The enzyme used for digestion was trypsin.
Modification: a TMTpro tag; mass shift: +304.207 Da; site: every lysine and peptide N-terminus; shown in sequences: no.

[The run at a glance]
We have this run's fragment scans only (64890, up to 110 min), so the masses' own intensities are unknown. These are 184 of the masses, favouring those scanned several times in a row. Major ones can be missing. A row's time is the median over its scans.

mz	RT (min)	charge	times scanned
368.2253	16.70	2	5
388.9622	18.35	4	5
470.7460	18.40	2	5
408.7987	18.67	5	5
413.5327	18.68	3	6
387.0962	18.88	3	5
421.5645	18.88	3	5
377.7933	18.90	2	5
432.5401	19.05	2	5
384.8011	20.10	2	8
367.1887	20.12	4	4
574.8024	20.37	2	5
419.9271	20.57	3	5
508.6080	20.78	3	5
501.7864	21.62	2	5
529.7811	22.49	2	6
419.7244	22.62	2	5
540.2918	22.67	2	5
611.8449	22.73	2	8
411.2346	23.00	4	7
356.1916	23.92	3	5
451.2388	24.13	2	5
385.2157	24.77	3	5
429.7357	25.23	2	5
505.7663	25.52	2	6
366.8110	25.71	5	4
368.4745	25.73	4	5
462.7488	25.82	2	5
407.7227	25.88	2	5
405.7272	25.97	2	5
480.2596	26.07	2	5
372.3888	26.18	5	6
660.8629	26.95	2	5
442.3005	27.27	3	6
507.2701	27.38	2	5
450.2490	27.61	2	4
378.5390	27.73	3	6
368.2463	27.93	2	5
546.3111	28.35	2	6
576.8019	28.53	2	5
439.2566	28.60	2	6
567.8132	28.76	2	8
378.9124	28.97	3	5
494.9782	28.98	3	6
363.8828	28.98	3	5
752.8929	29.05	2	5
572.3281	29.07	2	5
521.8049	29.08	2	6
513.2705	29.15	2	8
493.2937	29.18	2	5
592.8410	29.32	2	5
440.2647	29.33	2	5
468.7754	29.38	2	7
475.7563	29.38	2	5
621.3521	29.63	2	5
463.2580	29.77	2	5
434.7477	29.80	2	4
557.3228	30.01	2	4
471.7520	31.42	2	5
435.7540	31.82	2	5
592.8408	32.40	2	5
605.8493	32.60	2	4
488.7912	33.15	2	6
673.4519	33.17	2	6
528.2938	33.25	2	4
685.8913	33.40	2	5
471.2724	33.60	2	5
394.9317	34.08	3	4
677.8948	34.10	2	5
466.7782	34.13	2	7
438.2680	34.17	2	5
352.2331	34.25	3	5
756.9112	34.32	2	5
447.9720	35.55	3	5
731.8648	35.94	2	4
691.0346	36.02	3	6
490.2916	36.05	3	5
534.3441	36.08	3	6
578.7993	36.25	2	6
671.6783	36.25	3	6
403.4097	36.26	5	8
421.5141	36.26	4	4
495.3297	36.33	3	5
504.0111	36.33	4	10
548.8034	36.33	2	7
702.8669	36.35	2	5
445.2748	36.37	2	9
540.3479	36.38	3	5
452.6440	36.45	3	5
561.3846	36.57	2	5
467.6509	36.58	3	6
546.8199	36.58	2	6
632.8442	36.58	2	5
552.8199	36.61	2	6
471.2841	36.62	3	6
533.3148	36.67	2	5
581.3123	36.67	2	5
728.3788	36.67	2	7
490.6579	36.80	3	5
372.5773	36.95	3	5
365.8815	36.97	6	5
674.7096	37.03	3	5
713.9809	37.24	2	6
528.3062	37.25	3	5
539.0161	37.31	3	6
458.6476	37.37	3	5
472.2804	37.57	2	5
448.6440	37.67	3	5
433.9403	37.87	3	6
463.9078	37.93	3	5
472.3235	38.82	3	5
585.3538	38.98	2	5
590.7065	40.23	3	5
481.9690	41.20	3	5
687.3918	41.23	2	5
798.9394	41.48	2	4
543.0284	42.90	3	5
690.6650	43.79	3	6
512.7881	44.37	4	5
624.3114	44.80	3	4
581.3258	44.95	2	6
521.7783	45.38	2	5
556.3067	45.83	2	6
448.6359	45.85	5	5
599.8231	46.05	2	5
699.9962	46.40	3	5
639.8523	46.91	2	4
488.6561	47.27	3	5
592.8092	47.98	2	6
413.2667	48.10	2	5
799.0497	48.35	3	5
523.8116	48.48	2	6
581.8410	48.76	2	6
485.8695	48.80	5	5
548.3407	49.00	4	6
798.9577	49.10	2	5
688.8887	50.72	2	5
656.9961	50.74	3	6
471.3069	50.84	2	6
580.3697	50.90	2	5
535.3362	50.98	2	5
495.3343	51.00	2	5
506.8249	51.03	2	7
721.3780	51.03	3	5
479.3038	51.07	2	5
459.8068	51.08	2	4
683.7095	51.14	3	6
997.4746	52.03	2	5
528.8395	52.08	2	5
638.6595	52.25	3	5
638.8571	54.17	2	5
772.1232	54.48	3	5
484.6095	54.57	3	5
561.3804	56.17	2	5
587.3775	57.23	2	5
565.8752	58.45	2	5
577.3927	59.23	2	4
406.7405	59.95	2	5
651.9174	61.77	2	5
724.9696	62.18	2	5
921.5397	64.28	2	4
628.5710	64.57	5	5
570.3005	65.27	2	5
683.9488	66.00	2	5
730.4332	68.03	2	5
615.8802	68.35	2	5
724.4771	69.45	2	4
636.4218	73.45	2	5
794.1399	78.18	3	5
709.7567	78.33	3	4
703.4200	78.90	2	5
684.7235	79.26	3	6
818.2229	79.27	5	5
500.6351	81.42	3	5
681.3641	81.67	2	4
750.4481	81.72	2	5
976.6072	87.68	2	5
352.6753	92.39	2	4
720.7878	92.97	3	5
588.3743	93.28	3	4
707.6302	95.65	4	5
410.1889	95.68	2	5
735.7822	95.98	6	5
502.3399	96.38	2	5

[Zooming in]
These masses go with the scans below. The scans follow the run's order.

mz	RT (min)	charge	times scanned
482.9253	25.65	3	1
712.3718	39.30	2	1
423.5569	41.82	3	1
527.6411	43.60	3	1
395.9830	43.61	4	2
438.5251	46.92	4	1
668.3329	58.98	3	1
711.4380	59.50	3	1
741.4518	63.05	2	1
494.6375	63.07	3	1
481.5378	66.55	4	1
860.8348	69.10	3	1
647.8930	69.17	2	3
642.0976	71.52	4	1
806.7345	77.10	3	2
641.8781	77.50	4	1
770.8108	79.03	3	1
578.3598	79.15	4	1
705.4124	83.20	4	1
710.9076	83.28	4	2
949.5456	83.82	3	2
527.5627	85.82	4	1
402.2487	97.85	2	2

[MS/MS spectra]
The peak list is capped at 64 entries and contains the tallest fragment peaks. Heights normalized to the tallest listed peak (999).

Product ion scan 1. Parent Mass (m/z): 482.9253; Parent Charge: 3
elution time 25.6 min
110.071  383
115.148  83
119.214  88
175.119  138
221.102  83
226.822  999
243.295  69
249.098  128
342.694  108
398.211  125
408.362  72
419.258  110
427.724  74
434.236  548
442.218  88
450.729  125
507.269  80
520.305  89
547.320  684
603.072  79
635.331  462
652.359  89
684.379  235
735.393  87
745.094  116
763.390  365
Call: NTDQHLATSR - almost certain
Peak labels: 175.119 is y1 +R, 434.236 is y4 +ATS, 547.320 is y5 +L, 684.379 is y6 +H, 342.694 is y6++, 419.258 is b1 +N, 520.305 is b2 +T, 635.331 is b3 +D, 763.390 is b4 +Q, 450.729 is b5++ +H, 507.269 is b6++ +L, 398.211 is y7-NH3++, 442.218 is b5-NH3++, 735.393 is a4, 110.071 is imm. H

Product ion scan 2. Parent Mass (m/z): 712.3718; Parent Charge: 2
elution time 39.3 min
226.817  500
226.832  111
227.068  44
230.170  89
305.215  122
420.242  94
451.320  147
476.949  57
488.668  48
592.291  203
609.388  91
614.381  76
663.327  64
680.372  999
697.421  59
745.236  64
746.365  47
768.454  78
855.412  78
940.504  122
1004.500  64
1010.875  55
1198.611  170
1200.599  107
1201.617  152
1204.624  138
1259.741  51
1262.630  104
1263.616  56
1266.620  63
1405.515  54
Call: DGDAM(ox)YK - almost certain
Peak labels: 451.320 is y1 +K, 614.381 is y2 +Y, 1004.500 is y6, 420.242 is b1 +D, 592.291 is b3 +GD, 663.327 is b4 +A, 697.421 is y3-CH4SO, 768.454 is y4-CH4SO, 940.504 is y6-CH4SO, 746.365 is b5-CH4SO, 680.372 is p-CH4SO++, 305.215 is whole tag

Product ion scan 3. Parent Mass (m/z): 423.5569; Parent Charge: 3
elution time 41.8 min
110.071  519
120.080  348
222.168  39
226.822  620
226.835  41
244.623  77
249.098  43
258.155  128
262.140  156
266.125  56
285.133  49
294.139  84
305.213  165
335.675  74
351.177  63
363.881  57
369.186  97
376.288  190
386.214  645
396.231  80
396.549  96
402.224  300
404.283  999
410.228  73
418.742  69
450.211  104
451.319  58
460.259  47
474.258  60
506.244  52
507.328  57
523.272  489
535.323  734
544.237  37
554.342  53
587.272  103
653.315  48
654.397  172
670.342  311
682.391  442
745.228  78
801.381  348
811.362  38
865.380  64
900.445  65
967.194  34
Call: VMFHQM(ox)R - almost certain
Peak labels: 450.211 is y3 +QM(ox)R, 587.272 is y4 +H, 294.139 is y4++, 865.380 is y6 +MF, 404.283 is b1 +V, 535.323 is b2 +M, 682.391 is b3 +F, 410.228 is b4++ +H, 474.258 is b5++ +Q, 258.155 is y2-CH4SO, 386.214 is y3-CH4SO, 523.272 is y4-CH4SO, 262.140 is y4-CH4SO++, 670.342 is y5-CH4SO, 801.381 is y6-CH4SO, 376.288 is a1, 507.328 is a2, 654.397 is a3, 402.224 is p-CH4SO+++, 266.125 is internal HQ, 285.133 is internal FH, 544.237 is internal MFHQ, 110.071 is imm. H, 120.080 is imm. F, 305.213 is whole tag

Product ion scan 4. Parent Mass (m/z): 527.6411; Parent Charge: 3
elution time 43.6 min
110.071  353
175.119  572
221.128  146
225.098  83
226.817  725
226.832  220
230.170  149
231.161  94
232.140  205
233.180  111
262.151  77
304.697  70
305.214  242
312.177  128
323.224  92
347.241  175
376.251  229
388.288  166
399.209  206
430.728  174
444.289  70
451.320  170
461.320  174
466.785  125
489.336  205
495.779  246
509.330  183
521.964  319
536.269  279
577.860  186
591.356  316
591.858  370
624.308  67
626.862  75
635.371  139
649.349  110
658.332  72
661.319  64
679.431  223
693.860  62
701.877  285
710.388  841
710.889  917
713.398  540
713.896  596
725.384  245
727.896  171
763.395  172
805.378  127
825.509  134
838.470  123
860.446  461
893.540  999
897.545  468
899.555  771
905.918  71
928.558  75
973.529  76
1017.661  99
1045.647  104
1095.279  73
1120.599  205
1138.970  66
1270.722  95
Call: RFLPNLHSHR - almost certain
Peak labels: 175.119 is y1 +R, 312.177 is y2 +H, 399.209 is y3 +S, 536.269 is y4 +H, 649.349 is y5 +L, 763.395 is y6 +N, 860.446 is y7 +P, 430.728 is y7++, 973.529 is y8 +L, 1120.599 is y9 +F, 461.320 is b1 +R, 231.161 is b1++, 304.697 is b2++ +F, 466.785 is b5++ +LPN, 1045.647 is b6 +L, 591.858 is b7++ +H, 635.371 is b8++ +S, 591.356 is b2-NH3, 626.862 is b8-NH3++, 521.964 is p-NH3+++, 110.071 is imm. H, 305.214 is whole tag

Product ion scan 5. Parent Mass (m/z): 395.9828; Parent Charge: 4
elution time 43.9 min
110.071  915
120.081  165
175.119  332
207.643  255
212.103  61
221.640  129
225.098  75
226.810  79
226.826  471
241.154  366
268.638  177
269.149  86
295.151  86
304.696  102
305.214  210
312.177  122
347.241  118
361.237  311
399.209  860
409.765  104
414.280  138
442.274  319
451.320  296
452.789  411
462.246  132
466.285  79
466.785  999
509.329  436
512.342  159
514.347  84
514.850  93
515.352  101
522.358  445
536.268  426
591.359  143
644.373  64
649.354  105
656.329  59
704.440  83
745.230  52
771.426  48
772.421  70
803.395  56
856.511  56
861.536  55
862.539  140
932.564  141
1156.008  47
The same neutral mass as scan 4, at another charge and at about the same time. Shared peaks include that scan's b2++, b5++, y1, y2, y3, y4 and y5.
Call: RFLPNLHSHR - almost certain
Peak labels: 175.119 is y1 +R, 312.177 is y2 +H, 399.209 is y3 +S, 536.268 is y4 +H, 268.638 is y4++, 649.354 is y5 +L, 304.696 is b2++ +RF, 361.237 is b3++ +L, 409.765 is b4++ +P, 932.564 is b5 +N, 466.785 is b5++, 295.151 is y2-NH3, 591.359 is b2-NH3, 704.440 is b3-NH3, 212.103 is internal PN, 225.098 is internal HS, 462.246 is internal PNLH, 110.071 is imm. H, 120.081 is imm. F, 305.214 is whole tag

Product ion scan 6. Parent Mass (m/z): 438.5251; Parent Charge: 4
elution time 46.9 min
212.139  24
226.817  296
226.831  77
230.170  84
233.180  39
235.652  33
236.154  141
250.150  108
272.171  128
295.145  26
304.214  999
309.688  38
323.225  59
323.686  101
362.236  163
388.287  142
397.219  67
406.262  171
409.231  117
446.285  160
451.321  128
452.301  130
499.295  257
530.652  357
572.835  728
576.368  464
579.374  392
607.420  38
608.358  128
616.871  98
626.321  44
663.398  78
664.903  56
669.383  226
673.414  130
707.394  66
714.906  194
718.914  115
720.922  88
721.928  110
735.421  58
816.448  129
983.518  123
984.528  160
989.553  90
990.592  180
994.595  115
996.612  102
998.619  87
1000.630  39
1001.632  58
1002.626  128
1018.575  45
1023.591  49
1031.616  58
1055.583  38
Call: TLGSLRPDKR - about even
Peak labels: 607.420 is y2 +KR, 304.214 is y2++, 616.871 is y8++, 673.414 is y9++ +L, 406.262 is b1 +T, 576.368 is b3 +LG, 663.398 is b4 +S, 572.835 is b8++, 608.358 is y8-NH3++, 664.903 is y9-NH3++

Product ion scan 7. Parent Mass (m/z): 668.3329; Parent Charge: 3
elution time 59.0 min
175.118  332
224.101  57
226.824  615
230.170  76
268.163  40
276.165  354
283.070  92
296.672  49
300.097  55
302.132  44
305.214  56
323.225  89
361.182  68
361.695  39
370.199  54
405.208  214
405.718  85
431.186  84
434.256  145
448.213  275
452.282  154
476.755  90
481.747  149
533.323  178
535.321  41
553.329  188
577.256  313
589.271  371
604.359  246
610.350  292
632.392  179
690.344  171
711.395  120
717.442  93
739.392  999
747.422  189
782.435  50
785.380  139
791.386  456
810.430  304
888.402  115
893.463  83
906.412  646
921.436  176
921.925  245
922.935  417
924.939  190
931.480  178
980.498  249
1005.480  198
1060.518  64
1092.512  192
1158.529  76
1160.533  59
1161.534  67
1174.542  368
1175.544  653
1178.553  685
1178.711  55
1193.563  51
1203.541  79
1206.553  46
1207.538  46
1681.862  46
Call: FTGEATSVDTIESGER - almost certain
Peak labels: 175.118 is y1 +R, 361.182 is y3 +GE, 448.213 is y4 +S, 577.256 is y5 +E, 690.344 is y6 +I, 791.386 is y7 +T, 906.412 is y8 +D, 1005.480 is y9 +V, 1092.512 is y10 +S, 1193.563 is y11 +T, 452.282 is b1 +F, 553.329 is b2 +T, 610.350 is b3 +G, 739.392 is b4 +E, 810.430 is b5 +A, 431.186 is y4-NH3, 888.402 is y8-H2O, 1175.544 is y11-H2O, 535.321 is b2-H2O, 893.463 is b6-H2O, 980.498 is b7-H2O, 711.395 is a4, 782.435 is a5, 302.132 is internal EAT, 305.214 is whole tag

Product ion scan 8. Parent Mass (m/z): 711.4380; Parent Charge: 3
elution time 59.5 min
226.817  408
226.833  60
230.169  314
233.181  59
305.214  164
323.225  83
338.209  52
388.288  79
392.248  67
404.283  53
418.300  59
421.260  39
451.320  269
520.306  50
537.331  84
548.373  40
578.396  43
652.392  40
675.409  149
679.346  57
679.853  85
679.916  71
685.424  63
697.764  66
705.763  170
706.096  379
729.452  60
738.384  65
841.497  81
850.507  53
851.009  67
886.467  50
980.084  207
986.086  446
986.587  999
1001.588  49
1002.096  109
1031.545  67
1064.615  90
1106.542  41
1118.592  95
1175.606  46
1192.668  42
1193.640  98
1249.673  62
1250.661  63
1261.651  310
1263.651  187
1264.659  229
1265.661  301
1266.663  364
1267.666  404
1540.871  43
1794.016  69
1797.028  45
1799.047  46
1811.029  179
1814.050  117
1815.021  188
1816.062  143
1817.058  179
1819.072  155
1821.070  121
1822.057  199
Call: VRDLFEQGKK - highly likely
Peak labels: 451.320 is y1 +K, 729.452 is y7++, 404.283 is b1 +V, 675.409 is b3 +RD, 338.209 is b3++, 1064.615 is b6 +LFE, 1192.668 is b7 +Q, 841.497 is b9++ +GK, 705.763 is p-NH3+++, 305.214 is whole tag, 706.096 is p-NH3+++ M+1

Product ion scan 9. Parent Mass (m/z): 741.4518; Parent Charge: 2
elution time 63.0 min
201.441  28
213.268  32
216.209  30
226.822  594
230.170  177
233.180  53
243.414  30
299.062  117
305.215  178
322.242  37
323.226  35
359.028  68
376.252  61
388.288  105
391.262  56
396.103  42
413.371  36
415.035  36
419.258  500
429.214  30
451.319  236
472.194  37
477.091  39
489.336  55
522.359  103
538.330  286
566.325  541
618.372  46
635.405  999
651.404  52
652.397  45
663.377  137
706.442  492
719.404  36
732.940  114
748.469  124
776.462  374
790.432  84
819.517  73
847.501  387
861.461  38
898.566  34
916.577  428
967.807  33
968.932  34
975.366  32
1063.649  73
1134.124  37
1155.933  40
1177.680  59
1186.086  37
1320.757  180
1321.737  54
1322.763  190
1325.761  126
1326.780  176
Call: NFPIAPSK - almost certain
Peak labels: 451.319 is y1 +K, 635.405 is y3 +PS, 706.442 is y4 +A, 819.517 is y5 +I, 916.577 is y6 +P, 1063.649 is y7 +F, 419.258 is b1 +N, 566.325 is b2 +F, 663.377 is b3 +P, 776.462 is b4 +I, 847.501 is b5 +A, 618.372 is y3-NH3, 898.566 is y6-H2O, 391.262 is a1, 538.330 is a2, 748.469 is a4, 732.940 is p-NH3++, 305.215 is whole tag

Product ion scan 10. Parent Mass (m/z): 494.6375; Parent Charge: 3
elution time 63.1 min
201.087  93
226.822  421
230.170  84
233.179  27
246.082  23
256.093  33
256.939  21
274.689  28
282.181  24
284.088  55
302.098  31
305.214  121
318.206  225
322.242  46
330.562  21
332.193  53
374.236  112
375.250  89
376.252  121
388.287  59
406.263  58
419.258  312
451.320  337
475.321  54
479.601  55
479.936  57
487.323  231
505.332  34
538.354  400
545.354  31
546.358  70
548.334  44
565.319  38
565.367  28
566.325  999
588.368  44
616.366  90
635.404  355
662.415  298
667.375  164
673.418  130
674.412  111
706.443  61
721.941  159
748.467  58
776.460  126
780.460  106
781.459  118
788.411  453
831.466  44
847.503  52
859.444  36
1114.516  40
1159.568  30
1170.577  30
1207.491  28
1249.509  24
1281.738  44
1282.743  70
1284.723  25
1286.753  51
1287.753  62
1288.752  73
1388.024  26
The same neutral mass as scan 9, at another charge and at about the same time. The peaks in common include scan 9's b1, b2, b4, b5, y1, y3 and y4.
Call: NFPIAPSK - almost certain
Peak labels: 451.320 is y1 +K, 538.354 is y2 +S, 635.404 is y3 +P, 318.206 is y3++, 706.443 is y4 +A, 419.258 is b1 +N, 566.325 is b2 +F, 776.460 is b4 +PI, 847.503 is b5 +A, 748.467 is a4, 282.181 is internal PIA, 305.214 is whole tag

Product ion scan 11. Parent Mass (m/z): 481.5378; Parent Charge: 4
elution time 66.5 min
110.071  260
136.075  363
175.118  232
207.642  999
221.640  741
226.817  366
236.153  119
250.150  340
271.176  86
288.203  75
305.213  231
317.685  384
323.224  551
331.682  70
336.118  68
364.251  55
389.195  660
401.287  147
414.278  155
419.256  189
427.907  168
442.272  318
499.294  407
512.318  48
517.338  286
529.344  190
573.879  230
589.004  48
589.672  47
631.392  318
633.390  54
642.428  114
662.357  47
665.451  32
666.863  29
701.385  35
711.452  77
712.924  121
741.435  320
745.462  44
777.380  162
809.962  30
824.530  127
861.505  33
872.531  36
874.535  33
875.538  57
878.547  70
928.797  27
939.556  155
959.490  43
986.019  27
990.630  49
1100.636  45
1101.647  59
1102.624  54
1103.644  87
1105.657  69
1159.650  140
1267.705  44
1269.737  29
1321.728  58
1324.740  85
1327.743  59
Call: no peptide assigned

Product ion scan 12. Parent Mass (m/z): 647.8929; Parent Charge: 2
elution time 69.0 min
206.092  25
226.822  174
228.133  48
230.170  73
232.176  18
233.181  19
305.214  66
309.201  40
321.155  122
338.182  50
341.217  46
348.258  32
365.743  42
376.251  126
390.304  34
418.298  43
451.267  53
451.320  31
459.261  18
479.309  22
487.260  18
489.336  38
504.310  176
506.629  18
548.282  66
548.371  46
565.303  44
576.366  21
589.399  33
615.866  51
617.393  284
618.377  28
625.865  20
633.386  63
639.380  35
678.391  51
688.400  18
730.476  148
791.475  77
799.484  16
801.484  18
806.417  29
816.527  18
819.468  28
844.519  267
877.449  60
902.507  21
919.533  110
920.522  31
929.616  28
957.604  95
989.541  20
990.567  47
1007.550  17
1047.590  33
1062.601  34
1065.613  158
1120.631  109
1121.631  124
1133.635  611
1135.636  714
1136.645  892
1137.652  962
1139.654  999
Call: AQLLNIYR - almost certain
Peak labels: 338.182 is y2 +YR, 451.267 is y3 +I, 565.303 is y4 +N, 678.391 is y5 +L, 791.475 is y6 +L, 919.533 is y7 +Q, 376.251 is b1 +A, 504.310 is b2 +Q, 617.393 is b3 +L, 730.476 is b4 +L, 844.519 is b5 +N, 957.604 is b6 +I, 321.155 is y2-NH3, 548.282 is y4-NH3, 902.507 is y7-NH3, 348.258 is a1, 589.399 is a3, 816.527 is a5, 639.380 is p-NH3++, 341.217 is internal LLN, 305.214 is whole tag
Further peaks fit a co-eluting peptide: LASGWTSLR (2+, m/z 647.88): 489.336 is b2, 576.366 is b3, 633.386 is b4, 806.417 is y7, 819.468 is b5, 877.449 is y8, 1007.550 is b7, 1120.631 is b8

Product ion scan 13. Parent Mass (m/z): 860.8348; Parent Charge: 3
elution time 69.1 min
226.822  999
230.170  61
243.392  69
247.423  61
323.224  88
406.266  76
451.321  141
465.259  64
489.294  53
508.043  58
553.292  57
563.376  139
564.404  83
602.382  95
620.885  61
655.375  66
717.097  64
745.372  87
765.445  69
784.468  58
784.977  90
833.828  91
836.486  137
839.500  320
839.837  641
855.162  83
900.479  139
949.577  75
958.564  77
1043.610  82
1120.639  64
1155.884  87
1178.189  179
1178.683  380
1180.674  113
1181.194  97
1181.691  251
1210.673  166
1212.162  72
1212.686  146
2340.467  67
Call: TM(ox)LYAINGGVDEKLK - highly likely
Peak labels: 451.321 is y1 +K, 564.404 is y2 +L, 563.376 is y4++ +EK, 620.885 is y5++ +D, 784.468 is y9++, 406.266 is b1 +T, 553.292 is b2 +M(ox), 900.479 is b5 +LYA, 602.382 is b3-CH4SO, 765.445 is b4-CH4SO, 836.486 is b5-CH4SO, 839.500 is p-CH4SO+++, 855.162 is p-NH3+++, 839.837 is p-CH4SO+++ M+1

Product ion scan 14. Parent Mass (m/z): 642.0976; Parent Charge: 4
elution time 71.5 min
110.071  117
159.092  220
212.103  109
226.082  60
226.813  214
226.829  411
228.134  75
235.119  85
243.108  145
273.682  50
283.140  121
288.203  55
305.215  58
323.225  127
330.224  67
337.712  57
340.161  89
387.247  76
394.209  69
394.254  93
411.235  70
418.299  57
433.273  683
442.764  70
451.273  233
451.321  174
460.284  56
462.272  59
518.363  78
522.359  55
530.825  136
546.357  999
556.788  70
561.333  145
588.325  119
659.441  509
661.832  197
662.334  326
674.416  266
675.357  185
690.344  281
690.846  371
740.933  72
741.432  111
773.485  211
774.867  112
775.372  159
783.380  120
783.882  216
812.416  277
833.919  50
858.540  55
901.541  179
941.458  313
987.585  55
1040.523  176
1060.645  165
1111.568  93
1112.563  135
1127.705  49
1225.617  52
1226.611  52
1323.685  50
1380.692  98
Call: QLLNQVWGPNAVEHSHYLR - almost certain
Peak labels: 288.203 is y2 +LR, 588.325 is y4 +HY, 675.357 is y5 +S, 812.416 is y6 +H, 941.458 is y7 +E, 1040.523 is y8 +V, 1111.568 is y9 +A, 1225.617 is y10 +N, 661.832 is y11++ +P, 690.344 is y12++ +G, 783.380 is y13++ +W, 433.273 is b1 +Q, 546.357 is b2 +L, 659.441 is b3 +L, 773.485 is b4 +N, 901.541 is b5 +Q, 774.867 is y13-NH3++, 518.363 is a2, 212.103 is internal PN, 228.134 is internal LN, 243.108 is internal NQ, 283.140 is internal PNA, 340.161 is internal GPNA, 110.071 is imm. H, 159.092 is imm. W, 305.215 is whole tag, 690.846 is y12++ M+1, 775.372 is y13-NH3++ M+1, 783.882 is y13++ M+1, 1226.611 is y10 M+1

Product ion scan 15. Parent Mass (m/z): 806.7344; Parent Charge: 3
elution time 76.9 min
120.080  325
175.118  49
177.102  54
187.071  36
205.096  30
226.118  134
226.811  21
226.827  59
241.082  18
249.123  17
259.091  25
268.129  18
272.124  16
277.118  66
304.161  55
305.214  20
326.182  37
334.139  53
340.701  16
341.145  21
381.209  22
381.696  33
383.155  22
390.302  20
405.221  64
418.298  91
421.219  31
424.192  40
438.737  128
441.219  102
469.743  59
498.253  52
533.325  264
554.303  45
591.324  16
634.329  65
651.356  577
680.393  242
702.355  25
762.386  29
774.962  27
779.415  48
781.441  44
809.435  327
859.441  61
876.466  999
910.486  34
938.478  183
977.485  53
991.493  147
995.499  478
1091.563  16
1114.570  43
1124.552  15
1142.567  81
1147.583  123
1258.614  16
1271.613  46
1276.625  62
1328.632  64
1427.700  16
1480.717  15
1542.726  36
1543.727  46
Call: LDFEEGFEGVDPQPLHER - almost certain
Peak labels: 175.118 is y1 +R, 304.161 is y2 +E, 441.219 is y3 +H, 554.303 is y4 +L, 651.356 is y5 +P, 326.182 is y5++, 779.415 is y6 +Q, 876.466 is y7 +P, 438.737 is y7++, 991.493 is y8 +D, 1147.583 is y10 +GV, 1276.625 is y11 +E, 1480.717 is y13 +GF, 418.298 is b1 +L, 533.325 is b2 +D, 680.393 is b3 +F, 809.435 is b4 +E, 938.478 is b5 +E, 995.499 is b6 +G, 1142.567 is b7 +F, 1271.613 is b8 +E, 1328.632 is b9 +G, 1427.700 is b10 +V, 1542.726 is b11 +D, 424.192 is y3-NH3, 634.329 is y5-NH3, 762.386 is y6-NH3, 381.209 is y6-H2O++, 381.696 is y6-NH3++, 859.441 is y7-NH3, 1258.614 is y11-H2O, 977.485 is b6-H2O, 1124.552 is b7-H2O, 390.302 is a1, 781.441 is a4, 910.486 is a5, 1114.570 is a7, 177.102 is internal GF-CO, 187.071 is internal EG, 205.096 is internal GF, 226.118 is internal PQ, 241.082 is internal EE-H2O, 249.123 is internal FE-CO, 259.091 is internal EE, 272.124 is internal GVD, 277.118 is internal FE, 334.139 is internal EGF, 341.145 is internal DPQ, 702.355 is internal PQPLHE, 120.080 is imm. F, 305.214 is whole tag, 1543.727 is b11 M+1

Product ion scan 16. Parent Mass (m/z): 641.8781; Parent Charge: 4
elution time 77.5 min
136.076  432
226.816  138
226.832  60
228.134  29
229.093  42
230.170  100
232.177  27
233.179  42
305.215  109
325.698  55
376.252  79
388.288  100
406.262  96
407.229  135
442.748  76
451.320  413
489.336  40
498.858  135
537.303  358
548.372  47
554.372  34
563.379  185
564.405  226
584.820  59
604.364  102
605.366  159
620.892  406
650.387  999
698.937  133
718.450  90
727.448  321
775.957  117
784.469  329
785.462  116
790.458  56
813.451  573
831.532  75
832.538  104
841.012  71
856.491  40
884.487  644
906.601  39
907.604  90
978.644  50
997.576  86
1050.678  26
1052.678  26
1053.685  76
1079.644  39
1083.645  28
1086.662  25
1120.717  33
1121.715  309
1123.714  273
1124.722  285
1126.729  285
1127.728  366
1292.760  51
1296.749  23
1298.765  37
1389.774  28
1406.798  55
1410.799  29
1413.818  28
Compared with scan 13, this peptide measures about 16.00 Da lighter. Recurring here: scan 13's b1, y1, y2, y4++, y5++ and y9++. Shifted by that mass: scan 13's b2 to 537.303, b5 to 884.487.
Call: TMLYAINGGVDEKLK - almost certain
Peak labels: 451.320 is y1 +K, 564.405 is y2 +L, 498.858 is y3++ +K, 563.379 is y4++ +E, 620.892 is y5++ +D, 698.937 is y7++ +GV, 727.448 is y8++ +G, 784.469 is y9++ +N, 841.012 is y10++ +I, 406.262 is b1 +T, 537.303 is b2 +M, 650.387 is b3 +L, 813.451 is b4 +Y, 884.487 is b5 +A, 997.576 is b6 +I, 554.372 is y4-H2O++, 718.450 is y8-H2O++, 775.957 is y9-NH3++, 856.491 is a5, 228.134 is internal IN, 229.093 is internal NGG, 136.076 is imm. Y, 305.215 is whole tag

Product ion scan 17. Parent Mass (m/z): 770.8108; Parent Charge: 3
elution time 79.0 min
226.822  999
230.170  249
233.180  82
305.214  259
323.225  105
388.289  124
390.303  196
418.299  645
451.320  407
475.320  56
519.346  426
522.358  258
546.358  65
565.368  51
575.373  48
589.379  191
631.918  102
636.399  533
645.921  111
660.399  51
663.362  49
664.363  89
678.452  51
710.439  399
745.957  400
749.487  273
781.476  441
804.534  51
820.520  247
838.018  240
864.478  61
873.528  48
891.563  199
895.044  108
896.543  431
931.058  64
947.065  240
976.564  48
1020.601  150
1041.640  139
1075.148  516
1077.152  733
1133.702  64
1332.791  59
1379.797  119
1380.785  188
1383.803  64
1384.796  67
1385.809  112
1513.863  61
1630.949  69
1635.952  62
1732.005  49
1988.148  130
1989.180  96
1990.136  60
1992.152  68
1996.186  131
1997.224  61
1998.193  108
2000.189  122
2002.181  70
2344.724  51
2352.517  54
Call: ITPEKLEAAINAK - almost certain
Peak labels: 451.320 is y1 +K, 522.358 is y2 +A, 636.399 is y3 +N, 749.487 is y4 +I, 820.520 is y5 +A, 891.563 is y6 +A, 1020.601 is y7 +E, 896.543 is y11++, 947.065 is y12++ +T, 418.299 is b1 +I, 519.346 is b2 +T, 589.379 is b5++ +PEK, 645.921 is b6++ +L, 710.439 is b7++ +E, 745.957 is b8++ +A, 781.476 is b9++ +A, 838.018 is b10++ +I, 895.044 is b11++ +N, 390.303 is a1, 305.214 is whole tag

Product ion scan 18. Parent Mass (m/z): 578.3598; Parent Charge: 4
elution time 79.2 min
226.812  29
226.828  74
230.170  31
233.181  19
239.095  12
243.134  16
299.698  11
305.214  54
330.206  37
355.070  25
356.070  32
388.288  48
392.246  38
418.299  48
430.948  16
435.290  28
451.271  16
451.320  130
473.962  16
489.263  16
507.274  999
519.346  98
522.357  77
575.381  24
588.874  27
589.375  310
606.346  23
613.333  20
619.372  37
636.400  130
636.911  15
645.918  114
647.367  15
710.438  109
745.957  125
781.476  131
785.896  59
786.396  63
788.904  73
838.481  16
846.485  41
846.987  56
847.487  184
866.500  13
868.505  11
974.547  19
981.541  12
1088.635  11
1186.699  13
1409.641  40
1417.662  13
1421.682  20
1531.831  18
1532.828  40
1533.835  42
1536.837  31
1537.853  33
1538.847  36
Same neutral mass as scan 17, in a different charge state and at about the same time. Recurring here: scan 17's b5++, b6++, b7++, b8++, b9++, y1, y2 and y3.
Call: ITPEKLEAAINAK - almost certain
Peak labels: 451.320 is y1 +K, 522.357 is y2 +A, 636.400 is y3 +N, 418.299 is b1 +I, 519.346 is b2 +T, 589.375 is b5++ +PEK, 645.918 is b6++ +L, 710.438 is b7++ +E, 745.957 is b8++ +A, 781.476 is b9++ +A, 619.372 is y3-NH3, 636.911 is b6-H2O++, 305.214 is whole tag

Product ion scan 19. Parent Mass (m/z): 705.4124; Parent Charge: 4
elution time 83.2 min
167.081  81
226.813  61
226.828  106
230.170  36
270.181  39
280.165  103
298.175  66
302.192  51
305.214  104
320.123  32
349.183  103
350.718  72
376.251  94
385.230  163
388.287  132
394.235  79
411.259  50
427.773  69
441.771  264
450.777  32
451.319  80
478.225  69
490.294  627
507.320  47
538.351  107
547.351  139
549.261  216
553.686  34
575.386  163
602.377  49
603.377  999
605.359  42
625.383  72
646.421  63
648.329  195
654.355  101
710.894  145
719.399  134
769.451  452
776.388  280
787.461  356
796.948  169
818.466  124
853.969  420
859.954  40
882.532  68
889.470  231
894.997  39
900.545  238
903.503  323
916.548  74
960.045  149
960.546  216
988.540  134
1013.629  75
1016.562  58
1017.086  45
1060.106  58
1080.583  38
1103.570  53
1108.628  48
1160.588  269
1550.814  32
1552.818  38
Call: ANIPSILVNKGDVIQVAESSR - almost certain
Peak labels: 349.183 is y3 +SSR, 478.225 is y4 +E, 549.261 is y5 +A, 648.329 is y6 +V, 776.388 is y7 +Q, 889.470 is y8 +I, 988.540 is y9 +V, 1103.570 is y10 +D, 1160.588 is y11 +G, 796.948 is y12++ +K, 853.969 is y13++ +N, 903.503 is y14++ +V, 960.045 is y15++ +L, 1060.106 is y17++ +SI, 1108.628 is y18++ +P, 376.251 is b1 +A, 490.294 is b2 +N, 603.377 is b3 +I, 787.461 is b5 +PS, 900.545 is b6 +I, 1013.629 is b7 +L, 894.997 is y14-NH3++, 769.451 is b5-H2O, 882.532 is b6-H2O, 575.386 is a3, 280.165 is internal IPS-H2O, 298.175 is internal IPS, 411.259 is internal IPSI, 547.351 is internal NK, 605.359 is internal KGD, 646.421 is internal VNK, 719.399 is internal NKGD, 305.214 is whole tag, 960.546 is y15++ M+1

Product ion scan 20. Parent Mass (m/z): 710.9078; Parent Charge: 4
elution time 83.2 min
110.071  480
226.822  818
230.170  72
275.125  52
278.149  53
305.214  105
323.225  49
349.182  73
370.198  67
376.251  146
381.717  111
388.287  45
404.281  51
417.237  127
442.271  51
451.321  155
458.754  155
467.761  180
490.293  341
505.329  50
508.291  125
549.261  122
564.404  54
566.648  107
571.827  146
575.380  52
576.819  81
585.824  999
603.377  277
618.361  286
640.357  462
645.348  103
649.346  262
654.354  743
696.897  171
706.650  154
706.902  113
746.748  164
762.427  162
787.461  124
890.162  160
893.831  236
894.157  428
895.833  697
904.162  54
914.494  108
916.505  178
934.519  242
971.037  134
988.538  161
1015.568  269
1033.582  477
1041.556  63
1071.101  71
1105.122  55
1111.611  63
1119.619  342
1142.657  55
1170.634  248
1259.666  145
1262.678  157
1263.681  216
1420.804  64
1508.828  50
Compared with scan 19, the neutral mass is about 21.98 Da heavier. Shared peaks include that scan's b1, b2, b3, b5, y3, y5 and y9. Shifted by that mass, divided by the ion's charge: scan 19's y14++ to 914.494, y15++ to 971.037, y17++ to 1071.101, y18++ to 1119.619.
Call: ANIPSILVNKGDVIQVAESSR with a sodium ion in place of a proton (+21.982 Da); the site is not settled - highly likely
Peak labels: 349.182 is y3 +SSR, 549.261 is y5 +AE, 988.538 is y9, 914.494 is y14++, 971.037 is y15++ +L, 1071.101 is y17++ +SI, 1119.619 is y18++ +P, 746.748 is y18+++, 376.251 is b1 +A, 490.293 is b2 +N, 603.377 is b3 +I, 787.461 is b5 +PS, 575.380 is a3, 706.650 is p-NH3++++, 1420.804 is p++, 305.214 is whole tag, 706.902 is p-NH3++++ M+1

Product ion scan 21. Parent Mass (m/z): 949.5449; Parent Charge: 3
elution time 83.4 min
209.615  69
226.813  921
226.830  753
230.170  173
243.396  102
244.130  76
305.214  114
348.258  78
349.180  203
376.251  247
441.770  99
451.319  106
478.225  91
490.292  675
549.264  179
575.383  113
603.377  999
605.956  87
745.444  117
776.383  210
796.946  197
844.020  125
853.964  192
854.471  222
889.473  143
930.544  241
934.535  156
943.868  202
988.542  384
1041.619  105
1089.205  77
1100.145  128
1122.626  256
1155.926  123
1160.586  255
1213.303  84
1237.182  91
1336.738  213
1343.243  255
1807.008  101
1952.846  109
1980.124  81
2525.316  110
Relative to scan 19, the neutral mass is about 27.99 Da heavier. The peaks in common include that scan's y4, y5, y7, y8, y9, y11, y12++ and y13++. Shifted by that mass, divided by the ion's charge: that scan's b7 to 1041.619, y18++ to 1122.626.
Call: ANIPS(fo)ILVNKGDVIQVAESSR - highly likely
Peak labels: 349.180 is y3 +SSR, 478.225 is y4 +E, 549.264 is y5 +A, 776.383 is y7 +QV, 889.473 is y8 +I, 988.542 is y9 +V, 1160.586 is y11 +GD, 796.946 is y12++ +K, 853.964 is y13++ +N, 1122.626 is y18++, 376.251 is b1 +A, 490.292 is b2 +N, 603.377 is b3 +I, 1041.619 is b7, 844.020 is b10++ +VNK, 1100.145 is b15++, 1336.738 is b20++, 348.258 is a1, 575.383 is a3, 943.868 is p-NH3+++, 305.214 is whole tag, 854.471 is y13++ M+1

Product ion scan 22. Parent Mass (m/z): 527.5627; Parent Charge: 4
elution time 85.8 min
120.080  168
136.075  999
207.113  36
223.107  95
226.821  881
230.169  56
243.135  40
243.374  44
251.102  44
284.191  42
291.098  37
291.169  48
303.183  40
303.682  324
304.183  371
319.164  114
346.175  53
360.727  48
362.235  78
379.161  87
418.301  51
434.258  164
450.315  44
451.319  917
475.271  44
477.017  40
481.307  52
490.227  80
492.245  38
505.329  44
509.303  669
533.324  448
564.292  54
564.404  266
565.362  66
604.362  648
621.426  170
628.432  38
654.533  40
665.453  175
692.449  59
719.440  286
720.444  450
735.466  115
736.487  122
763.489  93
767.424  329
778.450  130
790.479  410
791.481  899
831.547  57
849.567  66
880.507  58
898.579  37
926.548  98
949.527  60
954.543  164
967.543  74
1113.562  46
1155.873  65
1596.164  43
Call: EVAYLSYQLATIK - almost certain
Peak labels: 451.319 is y1 +K, 564.404 is y2 +I, 665.453 is y3 +T, 736.487 is y4 +A, 849.567 is y5 +L, 434.258 is b1 +E, 533.324 is b2 +V, 604.362 is b3 +A, 767.424 is b4 +Y, 880.507 is b5 +L, 967.543 is b6 +S, 949.527 is b6-H2O, 505.329 is a2, 379.161 is internal SYQ, 492.245 is internal LSYQ, 136.075 is imm. Y

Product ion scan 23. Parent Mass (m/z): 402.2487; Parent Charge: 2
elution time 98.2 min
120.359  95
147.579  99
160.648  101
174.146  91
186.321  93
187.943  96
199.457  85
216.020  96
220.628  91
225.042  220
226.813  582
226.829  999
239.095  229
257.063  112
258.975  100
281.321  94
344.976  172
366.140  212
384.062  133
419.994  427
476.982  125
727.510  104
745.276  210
Call: not identified

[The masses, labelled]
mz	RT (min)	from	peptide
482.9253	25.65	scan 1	NTDQHLATSR
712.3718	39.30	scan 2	DGDAM(ox)YK
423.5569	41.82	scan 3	VMFHQM(ox)R
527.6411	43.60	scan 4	RFLPNLHSHR
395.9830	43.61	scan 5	RFLPNLHSHR
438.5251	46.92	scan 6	TLGSLRPDKR (uncertain)
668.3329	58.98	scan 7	FTGEATSVDTIESGER
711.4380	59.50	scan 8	VRDLFEQGKK
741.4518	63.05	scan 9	NFPIAPSK
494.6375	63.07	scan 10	NFPIAPSK
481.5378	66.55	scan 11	not assigned
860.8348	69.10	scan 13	TM(ox)LYAINGGVDEKLK
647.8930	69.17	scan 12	AQLLNIYR
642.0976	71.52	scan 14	QLLNQVWGPNAVEHSHYLR
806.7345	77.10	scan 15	LDFEEGFEGVDPQPLHER
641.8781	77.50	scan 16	TMLYAINGGVDEKLK
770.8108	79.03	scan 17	ITPEKLEAAINAK
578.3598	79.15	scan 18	ITPEKLEAAINAK
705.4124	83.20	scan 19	ANIPSILVNKGDVIQVAESSR
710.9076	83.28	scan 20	ANIPSILVNKGDVIQVAESSR + a sodium ion in place of a proton (+21.982 Da) (site open)
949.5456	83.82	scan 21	ANIPS(fo)ILVNKGDVIQVAESSR
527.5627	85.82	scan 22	EVAYLSYQLATIK
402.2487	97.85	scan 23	not assigned